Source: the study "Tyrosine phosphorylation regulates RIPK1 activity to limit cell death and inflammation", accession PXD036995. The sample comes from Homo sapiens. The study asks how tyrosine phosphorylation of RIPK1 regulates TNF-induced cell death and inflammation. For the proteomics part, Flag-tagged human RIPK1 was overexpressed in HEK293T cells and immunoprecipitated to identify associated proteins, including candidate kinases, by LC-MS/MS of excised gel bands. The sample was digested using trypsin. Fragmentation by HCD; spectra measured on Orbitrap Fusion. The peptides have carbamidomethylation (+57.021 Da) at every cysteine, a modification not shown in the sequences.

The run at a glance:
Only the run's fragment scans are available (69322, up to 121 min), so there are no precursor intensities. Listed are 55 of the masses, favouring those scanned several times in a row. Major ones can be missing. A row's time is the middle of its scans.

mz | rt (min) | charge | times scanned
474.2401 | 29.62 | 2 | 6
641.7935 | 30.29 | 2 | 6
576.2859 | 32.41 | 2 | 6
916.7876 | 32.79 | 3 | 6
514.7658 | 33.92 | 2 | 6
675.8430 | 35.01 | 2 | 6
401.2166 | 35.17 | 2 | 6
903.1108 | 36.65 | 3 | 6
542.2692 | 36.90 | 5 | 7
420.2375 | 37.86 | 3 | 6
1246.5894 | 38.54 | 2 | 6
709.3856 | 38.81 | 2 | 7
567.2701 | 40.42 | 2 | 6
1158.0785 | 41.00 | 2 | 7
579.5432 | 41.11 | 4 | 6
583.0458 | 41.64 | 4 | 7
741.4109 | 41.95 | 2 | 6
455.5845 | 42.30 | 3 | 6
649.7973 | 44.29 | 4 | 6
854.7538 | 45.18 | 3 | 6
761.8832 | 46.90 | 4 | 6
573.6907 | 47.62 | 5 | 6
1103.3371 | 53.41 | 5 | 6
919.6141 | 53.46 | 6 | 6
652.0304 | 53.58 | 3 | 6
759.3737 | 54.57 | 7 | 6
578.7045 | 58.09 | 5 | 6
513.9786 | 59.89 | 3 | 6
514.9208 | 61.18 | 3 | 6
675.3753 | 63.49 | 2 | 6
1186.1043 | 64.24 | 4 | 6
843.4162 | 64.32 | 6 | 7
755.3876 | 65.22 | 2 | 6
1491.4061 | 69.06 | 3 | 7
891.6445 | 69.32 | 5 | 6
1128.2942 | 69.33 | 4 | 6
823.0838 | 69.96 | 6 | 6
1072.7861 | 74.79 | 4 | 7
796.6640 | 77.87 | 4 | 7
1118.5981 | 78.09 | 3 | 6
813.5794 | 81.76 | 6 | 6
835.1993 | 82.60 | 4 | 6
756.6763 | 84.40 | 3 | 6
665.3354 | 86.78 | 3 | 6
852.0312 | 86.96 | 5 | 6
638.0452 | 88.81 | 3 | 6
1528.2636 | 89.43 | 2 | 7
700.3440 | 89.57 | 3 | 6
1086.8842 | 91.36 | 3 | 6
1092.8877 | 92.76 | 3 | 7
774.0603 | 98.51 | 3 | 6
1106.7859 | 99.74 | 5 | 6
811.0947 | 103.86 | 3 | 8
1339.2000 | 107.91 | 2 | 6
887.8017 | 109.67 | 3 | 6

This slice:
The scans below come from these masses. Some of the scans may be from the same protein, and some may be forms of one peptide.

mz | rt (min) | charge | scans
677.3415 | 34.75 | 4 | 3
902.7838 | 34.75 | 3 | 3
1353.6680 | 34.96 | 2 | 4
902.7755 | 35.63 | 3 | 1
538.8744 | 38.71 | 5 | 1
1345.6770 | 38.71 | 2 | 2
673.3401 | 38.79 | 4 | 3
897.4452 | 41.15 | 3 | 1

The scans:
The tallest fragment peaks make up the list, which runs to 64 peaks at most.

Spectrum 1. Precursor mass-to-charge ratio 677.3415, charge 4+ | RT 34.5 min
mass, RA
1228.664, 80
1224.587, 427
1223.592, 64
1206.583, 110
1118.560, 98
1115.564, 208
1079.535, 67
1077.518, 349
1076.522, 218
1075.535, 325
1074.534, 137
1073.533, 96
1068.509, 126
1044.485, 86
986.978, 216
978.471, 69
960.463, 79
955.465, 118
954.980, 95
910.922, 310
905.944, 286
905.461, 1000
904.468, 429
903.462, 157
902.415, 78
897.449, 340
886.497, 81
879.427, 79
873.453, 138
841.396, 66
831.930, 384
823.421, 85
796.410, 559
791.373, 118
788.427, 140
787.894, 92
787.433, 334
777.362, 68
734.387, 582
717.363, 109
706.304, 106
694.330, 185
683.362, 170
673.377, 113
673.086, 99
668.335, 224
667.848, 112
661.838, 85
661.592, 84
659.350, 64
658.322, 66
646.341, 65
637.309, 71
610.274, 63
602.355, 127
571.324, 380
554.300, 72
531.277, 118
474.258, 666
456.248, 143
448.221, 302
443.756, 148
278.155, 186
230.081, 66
Possible peptides:
1. KNGGTLYYM(ox)APEHLNDVNAKPTEK: 99%
Peak annotations: y8++ 443.76; y4-H2O 456.25; y4 474.26; y14+++ 531.28; b6-NH3 554.30; b6 571.32; y5 602.36; y17+++ 658.32; precursor-NH3++++ 673.09; y12++ 683.36; b7-NH3 717.36; b7 734.39; y7 787.43; y14-NH3++ 787.89; y14++ 796.41; y15-NH3++ 823.42; y15++ 831.93; y8 886.50; b8 897.45; b16-NH3++ 902.42; b16++ 910.92; y17-CH4SO++ 954.98; b17++ 960.46; y17-NH3++ 978.47; y17++ 986.98; b9 1044.49; y18++ 1068.51; y10 1115.56; y22-H2O++ 1223.59; y11 1228.66

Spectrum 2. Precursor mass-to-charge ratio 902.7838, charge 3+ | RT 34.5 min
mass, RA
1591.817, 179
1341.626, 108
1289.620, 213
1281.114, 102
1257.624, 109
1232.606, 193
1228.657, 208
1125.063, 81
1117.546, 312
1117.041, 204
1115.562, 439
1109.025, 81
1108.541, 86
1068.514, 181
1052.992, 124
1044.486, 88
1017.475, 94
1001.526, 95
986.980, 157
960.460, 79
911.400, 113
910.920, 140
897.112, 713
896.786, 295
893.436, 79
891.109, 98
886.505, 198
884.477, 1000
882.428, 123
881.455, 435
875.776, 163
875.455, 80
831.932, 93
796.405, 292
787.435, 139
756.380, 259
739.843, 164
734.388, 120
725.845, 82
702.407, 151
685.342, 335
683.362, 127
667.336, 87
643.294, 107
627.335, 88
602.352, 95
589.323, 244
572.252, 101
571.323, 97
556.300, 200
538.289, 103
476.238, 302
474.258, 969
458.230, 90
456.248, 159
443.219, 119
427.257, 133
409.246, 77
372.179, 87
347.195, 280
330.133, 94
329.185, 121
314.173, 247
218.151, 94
Same neutral mass as scan 1, in a different charge state and at about the same time. The peaks in common include scan 1's y8, y10, y11, y12++, y14++, y15++, y17++ and y18++.
Possible peptides:
1. KNGGTLYYM(ox)APEHLNDVNAKPTEK: 99%
Peak annotations: int GGTL 329.19; y4-H2O 456.25; y4 474.26; b6 571.32; y5 602.35; y12++ 683.36; b7 734.39; b13++ 739.84; y7 787.44; y14++ 796.41; y15++ 831.93; y8 886.51; precursor-H2O+++ 896.79; precursor-NH3+++ 897.11; b16++ 910.92; b17++ 960.46; y17++ 986.98; y9 1001.53; b18++ 1017.48; b9 1044.49; b19++ 1052.99; y18++ 1068.51; b20-NH3++ 1108.54; y10 1115.56; b20++ 1117.04; b20++ iso1 1117.55; y19++ 1125.06; y11 1228.66; y22++ 1232.61; y23-CH4SO++ 1257.62; y23-NH3++ 1281.11; y23++ 1289.62; b12 1341.63; y14 1591.82

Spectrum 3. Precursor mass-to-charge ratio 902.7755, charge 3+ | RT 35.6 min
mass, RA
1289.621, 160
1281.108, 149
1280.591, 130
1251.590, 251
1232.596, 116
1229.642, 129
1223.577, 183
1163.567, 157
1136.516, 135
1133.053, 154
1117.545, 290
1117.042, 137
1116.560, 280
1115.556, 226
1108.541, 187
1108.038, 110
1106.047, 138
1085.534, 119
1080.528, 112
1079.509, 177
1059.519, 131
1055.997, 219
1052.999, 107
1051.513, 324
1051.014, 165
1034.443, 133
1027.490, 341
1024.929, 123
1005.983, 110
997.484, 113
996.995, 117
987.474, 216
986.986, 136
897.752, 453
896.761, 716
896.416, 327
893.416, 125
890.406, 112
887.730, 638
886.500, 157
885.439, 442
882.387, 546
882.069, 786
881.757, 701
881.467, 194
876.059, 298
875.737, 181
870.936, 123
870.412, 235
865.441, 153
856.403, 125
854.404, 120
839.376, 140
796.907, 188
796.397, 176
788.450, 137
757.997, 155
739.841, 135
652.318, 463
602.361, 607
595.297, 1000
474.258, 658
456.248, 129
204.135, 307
The same precursor as scan 2. Shared peaks include scan 2's b20++, y4, y5, y8, y10, y17++, y22++ and y23++.
Possible peptides:
1. KNGGTLYYM(ox)APEHLNDVNAKPTEK: 90%
Peak annotations: y4-H2O 456.25; y4 474.26; y5 602.36; b13++ 739.84; b14++ 796.40; y8 886.50; precursor-H2O+++ 896.76; y17++ 986.99; b19++ 1053.00; y18-H2O++ 1059.52; b20-H2O++ 1108.04; b20-NH3++ 1108.54; y10 1115.56; y10 iso1 1116.56; b20++ 1117.04; b20++ iso1 1117.55; y22-H2O++ 1223.58; y22++ 1232.60; b23++ 1280.59; y23-NH3++ 1281.11; y23++ 1289.62

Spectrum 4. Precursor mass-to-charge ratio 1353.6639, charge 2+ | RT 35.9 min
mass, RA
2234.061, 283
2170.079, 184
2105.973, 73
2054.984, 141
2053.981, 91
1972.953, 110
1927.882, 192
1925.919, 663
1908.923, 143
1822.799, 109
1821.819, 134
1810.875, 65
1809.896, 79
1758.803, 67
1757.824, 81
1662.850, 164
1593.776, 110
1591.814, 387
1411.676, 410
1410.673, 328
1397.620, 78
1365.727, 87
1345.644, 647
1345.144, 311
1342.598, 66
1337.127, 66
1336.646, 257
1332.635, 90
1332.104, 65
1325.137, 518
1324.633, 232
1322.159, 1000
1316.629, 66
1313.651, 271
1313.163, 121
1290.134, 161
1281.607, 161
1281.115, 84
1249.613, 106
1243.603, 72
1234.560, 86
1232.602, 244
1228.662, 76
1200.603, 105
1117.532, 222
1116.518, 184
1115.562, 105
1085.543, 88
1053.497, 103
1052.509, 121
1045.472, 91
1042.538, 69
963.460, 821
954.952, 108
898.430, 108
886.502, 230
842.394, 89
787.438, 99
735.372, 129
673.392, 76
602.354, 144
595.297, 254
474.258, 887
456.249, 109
The same neutral mass as scan 3, at another charge and at about the same time. Shared peaks include scan 3's y4, y5, y8 and y22++.
Possible peptides:
1. KNGGTLYYM(ox)APEHLNDVNAKPTEK: 98%
Peak annotations: y4-H2O 456.25; y4 474.26; y5 602.35; y6 673.39; y7 787.44; y8 886.50; y22-CH4SO++ 1200.60; y11 1228.66; y22++ 1232.60; y23-NH3++ 1281.12; y23-NH3++ iso1 1281.61; precursor-NH3++ 1345.14; precursor-NH3++ iso1 1345.64; y12 1365.73; y14 1591.81; y15 1662.85; y16 1809.90; y17 1972.95

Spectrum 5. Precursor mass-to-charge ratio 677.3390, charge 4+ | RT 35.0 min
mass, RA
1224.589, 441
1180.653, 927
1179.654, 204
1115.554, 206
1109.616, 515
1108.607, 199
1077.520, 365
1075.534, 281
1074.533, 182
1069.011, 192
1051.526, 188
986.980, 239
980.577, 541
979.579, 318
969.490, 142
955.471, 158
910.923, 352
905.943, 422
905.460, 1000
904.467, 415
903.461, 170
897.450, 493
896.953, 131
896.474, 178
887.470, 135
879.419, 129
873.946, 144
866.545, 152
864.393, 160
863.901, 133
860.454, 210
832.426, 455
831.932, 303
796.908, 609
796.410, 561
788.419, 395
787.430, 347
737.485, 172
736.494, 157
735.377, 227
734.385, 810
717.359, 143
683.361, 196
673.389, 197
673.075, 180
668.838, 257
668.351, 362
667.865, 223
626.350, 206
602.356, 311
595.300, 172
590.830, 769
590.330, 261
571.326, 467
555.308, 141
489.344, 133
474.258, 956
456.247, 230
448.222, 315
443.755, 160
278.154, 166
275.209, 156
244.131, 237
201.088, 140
The same neutral mass as scan 2, in a different charge state. Recurring here: scan 2's b16++, y4, y5, y7, y12++, y14++, y15++ and y17++.
Possible peptides:
1. KNGGTLYYM(ox)APEHLNDVNAKPTEK: 99%
Peak annotations: y8++ 443.76; y4-H2O 456.25; y4 474.26; b6 571.33; y5 602.36; precursor-NH3++++ 673.08; y6 673.39; y12++ 683.36; b7-NH3 717.36; b7 734.39; y7 787.43; y14++ 796.41; y14++ iso1 796.91; y15++ 831.93; b8 897.45; y16++ 905.46; b16++ 910.92; y17++ 986.98; b10-CH4SO 1051.53

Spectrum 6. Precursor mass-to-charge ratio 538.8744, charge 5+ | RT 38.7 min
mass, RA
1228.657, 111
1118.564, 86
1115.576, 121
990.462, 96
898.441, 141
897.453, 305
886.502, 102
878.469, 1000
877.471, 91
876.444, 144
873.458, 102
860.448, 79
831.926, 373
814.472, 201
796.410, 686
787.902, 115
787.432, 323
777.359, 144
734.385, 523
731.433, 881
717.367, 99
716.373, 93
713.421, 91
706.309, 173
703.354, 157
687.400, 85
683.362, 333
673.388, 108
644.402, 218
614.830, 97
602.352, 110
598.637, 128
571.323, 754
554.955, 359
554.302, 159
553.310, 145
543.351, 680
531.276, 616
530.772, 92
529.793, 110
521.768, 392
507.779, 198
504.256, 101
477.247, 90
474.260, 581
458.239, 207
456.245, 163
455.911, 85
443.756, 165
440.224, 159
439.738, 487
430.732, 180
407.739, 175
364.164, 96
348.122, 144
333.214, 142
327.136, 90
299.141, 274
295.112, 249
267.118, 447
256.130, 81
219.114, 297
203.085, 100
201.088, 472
Against scan 3, the neutral mass is about 15.97 Da lighter. Shared peaks include scan 3's y4, y5, y8 and y10.
Possible peptides:
1. KNGGTLYYMAPEHLNDVNAKPTEK: 99%
Peak annotations: int MA 203.09; int YM-CO 267.12; int YM 295.11; int YY-CO 299.14; int YY 327.14; int PEH 364.16; b5-H2O 440.22; y8++ 443.76; y12+++ 455.91; y4-H2O 456.25; b5 458.24; y4 474.26; int PEHL 477.25; y14+++ 531.28; b6-H2O 553.31; b6-NH3 554.30; y15+++ 554.96; b6 571.32; y16+++ 598.64; y5 602.35; y11++ 614.83; y6 673.39; y12++ 683.36; b7-H2O 716.37; b7-NH3 717.37; b7 734.39; y7 787.43; y14-NH3++ 787.90; y14++ 796.41; y15++ 831.93; y8 886.50; b8 897.45; y10 1115.58; y11 1228.66
Probable co-eluting peptide: AEM(ox)STPLSVK, 2+, precursor 539.78. Ions: b2 201.09; y3 333.21; b3 348.12; y5 543.35; y6 644.40; y7 731.43; y8 878.47

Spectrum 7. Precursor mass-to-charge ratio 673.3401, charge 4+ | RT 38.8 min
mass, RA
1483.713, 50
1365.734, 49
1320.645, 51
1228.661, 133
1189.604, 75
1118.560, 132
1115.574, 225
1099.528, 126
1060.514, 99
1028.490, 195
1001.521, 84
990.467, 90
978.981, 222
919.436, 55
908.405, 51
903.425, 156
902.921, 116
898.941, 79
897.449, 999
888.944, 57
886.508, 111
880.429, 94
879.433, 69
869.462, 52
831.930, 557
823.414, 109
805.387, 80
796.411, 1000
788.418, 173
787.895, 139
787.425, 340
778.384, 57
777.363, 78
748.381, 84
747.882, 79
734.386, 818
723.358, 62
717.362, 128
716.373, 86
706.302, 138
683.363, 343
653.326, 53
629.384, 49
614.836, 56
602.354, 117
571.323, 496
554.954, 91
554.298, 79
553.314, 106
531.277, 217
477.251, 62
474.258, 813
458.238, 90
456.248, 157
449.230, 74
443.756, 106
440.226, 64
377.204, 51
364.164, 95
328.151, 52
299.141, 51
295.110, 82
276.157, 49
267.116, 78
Same neutral mass as scan 6, at another charge and at about the same time. The peaks in common include that scan's y10, y11, y11++, y12++, y14++, y14+++, y15++ and y15+++.
Possible peptides:
1. KNGGTLYYMAPEHLNDVNAKPTEK: 99%
Peak annotations: int YM-CO 267.12; y2 276.16; int YM 295.11; int PTE 328.15; int PEH 364.16; y3 377.20; b5-H2O 440.23; y8++ 443.76; b8++ 449.23; y4-H2O 456.25; b5 458.24; y4 474.26; int PEHL 477.25; y14+++ 531.28; b6-H2O 553.31; b6-NH3 554.30; y15+++ 554.95; b6 571.32; y5 602.35; y11++ 614.84; y12++ 683.36; b7-H2O 716.37; b7-NH3 717.36; b7 734.39; y13++ 747.88; y13++ iso1 748.38; y7 787.43; y14-NH3++ 787.90; y14++ 796.41; y15-NH3++ 823.41; y15++ 831.93; b8-H2O 879.43; b8-NH3 880.43; y8 886.51; y16-NH3++ 888.94; b8 897.45; b16++ 902.92; b16++ iso1 903.43; y17++ 978.98; y9 1001.52; b9 1028.49; y18++ 1060.51; b10 1099.53; y10 1115.57; y11 1228.66

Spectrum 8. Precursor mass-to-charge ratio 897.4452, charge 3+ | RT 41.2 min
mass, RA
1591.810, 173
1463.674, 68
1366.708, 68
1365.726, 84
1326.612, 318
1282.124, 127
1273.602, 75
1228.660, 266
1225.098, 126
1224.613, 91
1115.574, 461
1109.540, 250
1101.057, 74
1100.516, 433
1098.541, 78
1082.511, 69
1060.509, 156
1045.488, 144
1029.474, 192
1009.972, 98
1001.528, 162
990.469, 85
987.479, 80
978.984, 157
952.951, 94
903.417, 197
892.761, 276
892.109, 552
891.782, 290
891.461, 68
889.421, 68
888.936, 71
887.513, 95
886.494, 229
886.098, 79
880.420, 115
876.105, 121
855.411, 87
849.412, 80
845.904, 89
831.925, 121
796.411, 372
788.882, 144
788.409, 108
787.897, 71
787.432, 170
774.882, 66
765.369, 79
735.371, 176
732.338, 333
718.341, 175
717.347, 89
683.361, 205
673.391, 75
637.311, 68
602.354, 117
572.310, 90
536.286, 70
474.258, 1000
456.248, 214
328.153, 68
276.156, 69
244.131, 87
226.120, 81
Same neutral mass as scan 7, at another charge, but 2 min later. Shared peaks include scan 7's y9, y10, y11, y12++, y14++, y15++, y17++ and y18++.
Possible peptides:
1. KNGGTLYYMAPEHLNDVNAKPTEK: 90%
Peak annotations: b2-NH3 226.12; y2 276.16; int PTE 328.15; y4-H2O 456.25; y4 474.26; y5 602.35; y6 673.39; y12++ 683.36; y7 787.43; y14-NH3++ 787.90; y14++ 796.41; y15++ 831.93; b8-NH3 880.42; y8 886.49; y16-NH3++ 888.94; precursor-NH3+++ 891.78; precursor-NH3+++ iso1 892.11; y17++ 978.98; y9 1001.53; y18++ 1060.51; b10-NH3 1082.51; y10-NH3 1098.54; b20-NH3++ 1100.52; y10 1115.57; y22++ 1224.61; y11 1228.66; y12 1365.73; y14 1591.81

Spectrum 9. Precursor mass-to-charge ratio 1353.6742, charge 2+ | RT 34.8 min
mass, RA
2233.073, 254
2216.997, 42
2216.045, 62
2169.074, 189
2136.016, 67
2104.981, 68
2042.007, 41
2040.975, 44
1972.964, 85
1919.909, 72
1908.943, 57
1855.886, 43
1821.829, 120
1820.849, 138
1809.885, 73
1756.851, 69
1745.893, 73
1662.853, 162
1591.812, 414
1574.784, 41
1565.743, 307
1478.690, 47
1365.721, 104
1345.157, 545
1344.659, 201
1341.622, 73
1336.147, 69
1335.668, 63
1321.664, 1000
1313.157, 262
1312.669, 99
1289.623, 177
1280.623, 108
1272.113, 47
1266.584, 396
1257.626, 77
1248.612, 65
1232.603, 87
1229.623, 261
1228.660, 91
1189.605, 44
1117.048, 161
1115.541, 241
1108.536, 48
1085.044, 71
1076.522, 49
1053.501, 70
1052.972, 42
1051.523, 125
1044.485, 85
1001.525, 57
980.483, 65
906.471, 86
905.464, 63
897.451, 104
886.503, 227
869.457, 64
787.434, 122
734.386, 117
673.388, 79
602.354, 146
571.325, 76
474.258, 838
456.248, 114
Same neutral mass as scan 1, in a different charge state and at about the same time. Shared peaks include scan 1's b7, b8, b9, y4, y5, y7, y8 and y11.
Possible peptides:
1. KNGGTLYYM(ox)APEHLNDVNAKPTEK: 99%
Peak annotations: y4-H2O 456.25; y4 474.26; b6 571.33; y5 602.35; y6 673.39; b7 734.39; y7 787.43; a8 869.46; y8 886.50; b8 897.45; b9-CH4SO 980.48; y9 1001.53; b9 1044.49; b10-CH4SO 1051.52; b20-NH3++ 1108.54; b20++ 1117.05; y11 1228.66; y22++ 1232.60; y23-CH4SO++ 1257.63; b23-NH3++ 1272.11; b23++ 1280.62; y23++ 1289.62; precursor-CH4SO++ 1321.66; b12 1341.62; precursor-H2O++ 1344.66; precursor-NH3++ 1345.16; y12 1365.72; b13 1478.69; y14-NH3 1574.78; y14 1591.81; y15 1662.85; y16-CH4SO 1745.89; y16 1809.89; b16 1820.85; y17-CH4SO 1908.94; b17 1919.91; y17 1972.96; b19-CH4SO 2040.98; b19 2104.98; y18 2136.02; b20-CH4SO 2169.07; b20-NH3 2216.05; b20 2233.07

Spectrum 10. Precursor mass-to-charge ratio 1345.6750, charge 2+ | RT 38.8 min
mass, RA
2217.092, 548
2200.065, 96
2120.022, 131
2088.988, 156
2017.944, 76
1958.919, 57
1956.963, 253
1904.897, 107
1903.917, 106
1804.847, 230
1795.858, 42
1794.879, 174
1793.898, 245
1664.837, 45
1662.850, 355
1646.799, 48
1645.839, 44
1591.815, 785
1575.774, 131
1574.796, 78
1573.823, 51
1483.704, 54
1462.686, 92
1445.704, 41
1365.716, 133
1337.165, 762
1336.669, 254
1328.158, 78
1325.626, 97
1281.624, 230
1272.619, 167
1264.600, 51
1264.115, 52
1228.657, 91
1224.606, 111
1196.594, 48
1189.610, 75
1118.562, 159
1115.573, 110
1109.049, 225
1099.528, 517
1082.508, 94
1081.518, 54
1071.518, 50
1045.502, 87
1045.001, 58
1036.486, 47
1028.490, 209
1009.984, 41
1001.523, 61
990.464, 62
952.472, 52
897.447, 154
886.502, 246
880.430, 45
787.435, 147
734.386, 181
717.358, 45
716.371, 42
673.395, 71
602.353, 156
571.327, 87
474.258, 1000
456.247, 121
Same neutral mass as scan 6, in a different charge state and at about the same time. The peaks in common include scan 6's b8, y4, y5, y6, y7, y8, y10 and y11.
Possible peptides:
1. KNGGTLYYMAPEHLNDVNAKPTEK: 99%
Peak annotations: y4-H2O 456.25; y4 474.26; b6 571.33; y5 602.35; y6 673.40; b7-H2O 716.37; b7-NH3 717.36; b7 734.39; y7 787.44; b8-NH3 880.43; y8 886.50; b8 897.45; y9 1001.52; b9 1028.49; b19-NH3++ 1036.49; b19++ 1045.00; b19++ iso1 1045.50; b10-H2O 1081.52; b10-NH3 1082.51; b10 1099.53; b20++ 1109.05; y10 1115.57; b11 1196.59; y22++ 1224.61; y11 1228.66; b23-NH3++ 1264.12; b23++ 1272.62; y23++ 1281.62; b12 1325.63; precursor-H2O++ 1336.67; precursor-NH3++ 1337.17; y12 1365.72; b13 1462.69; y14-H2O 1573.82; y14-NH3 1574.80; b14 1575.77; y14 1591.82; y15-NH3 1645.84; y15 1662.85; y16 1793.90; b16 1804.85; b17 1903.92; y17 1956.96; b18 2017.94; b19 2088.99; y18 2120.02; b20-NH3 2200.07; b20 2217.09

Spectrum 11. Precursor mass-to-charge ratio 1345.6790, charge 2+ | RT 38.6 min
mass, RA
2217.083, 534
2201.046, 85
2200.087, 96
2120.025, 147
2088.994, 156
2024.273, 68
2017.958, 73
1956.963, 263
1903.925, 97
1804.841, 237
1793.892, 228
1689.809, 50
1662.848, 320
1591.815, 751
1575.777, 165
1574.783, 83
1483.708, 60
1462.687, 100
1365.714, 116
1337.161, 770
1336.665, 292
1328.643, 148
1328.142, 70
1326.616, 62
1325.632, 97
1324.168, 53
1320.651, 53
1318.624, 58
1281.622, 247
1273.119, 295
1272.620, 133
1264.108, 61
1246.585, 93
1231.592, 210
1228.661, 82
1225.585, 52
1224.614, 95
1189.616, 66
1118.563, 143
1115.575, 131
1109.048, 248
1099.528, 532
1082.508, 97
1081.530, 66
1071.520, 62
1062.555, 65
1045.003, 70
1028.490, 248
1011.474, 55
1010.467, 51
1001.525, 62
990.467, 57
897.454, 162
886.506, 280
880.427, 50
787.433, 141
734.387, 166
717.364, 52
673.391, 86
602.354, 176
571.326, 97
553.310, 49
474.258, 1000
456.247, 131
Same neutral mass as scan 6, at another charge and at about the same time. Recurring here: that scan's b8, y4, y5, y6, y7, y8, y10 and y11.
Possible peptides:
1. KNGGTLYYMAPEHLNDVNAKPTEK: 99%
Peak annotations: y4-H2O 456.25; y4 474.26; b6-H2O 553.31; b6 571.33; y5 602.35; y6 673.39; b7-NH3 717.36; b7 734.39; y7 787.43; b8-NH3 880.43; y8 886.51; b8 897.45; y9 1001.53; b9-NH3 1011.47; b9 1028.49; b19++ 1045.00; b10-H2O 1081.53; b10-NH3 1082.51; b10 1099.53; b20++ 1109.05; y10 1115.58; y22++ 1224.61; y11 1228.66; b23-NH3++ 1264.11; b23++ 1272.62; y23-NH3++ 1273.12; y23++ 1281.62; b12 1325.63; precursor-H2O++ 1336.67; precursor-NH3++ 1337.16; y12 1365.71; b13 1462.69; y14-NH3 1574.78; b14 1575.78; y14 1591.82; y15 1662.85; b15 1689.81; y16 1793.89; b16 1804.84; b17 1903.93; y17 1956.96; b18 2017.96; b19 2088.99; y18 2120.03; b20-NH3 2200.09; b20 2217.08

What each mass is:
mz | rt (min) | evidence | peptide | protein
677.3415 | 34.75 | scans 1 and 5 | KNGGTLYYM(ox)APEHLNDVNAKPTEK | RIPK1
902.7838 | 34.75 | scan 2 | KNGGTLYYM(ox)APEHLNDVNAKPTEK | RIPK1
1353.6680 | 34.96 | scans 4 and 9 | KNGGTLYYM(ox)APEHLNDVNAKPTEK | RIPK1
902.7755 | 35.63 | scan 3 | KNGGTLYYM(ox)APEHLNDVNAKPTEK | RIPK1
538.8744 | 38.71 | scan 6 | KNGGTLYYMAPEHLNDVNAKPTEK | RIPK1
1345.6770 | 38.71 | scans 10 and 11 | KNGGTLYYMAPEHLNDVNAKPTEK | RIPK1
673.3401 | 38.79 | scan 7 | KNGGTLYYMAPEHLNDVNAKPTEK | RIPK1
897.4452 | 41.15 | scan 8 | KNGGTLYYMAPEHLNDVNAKPTEK | RIPK1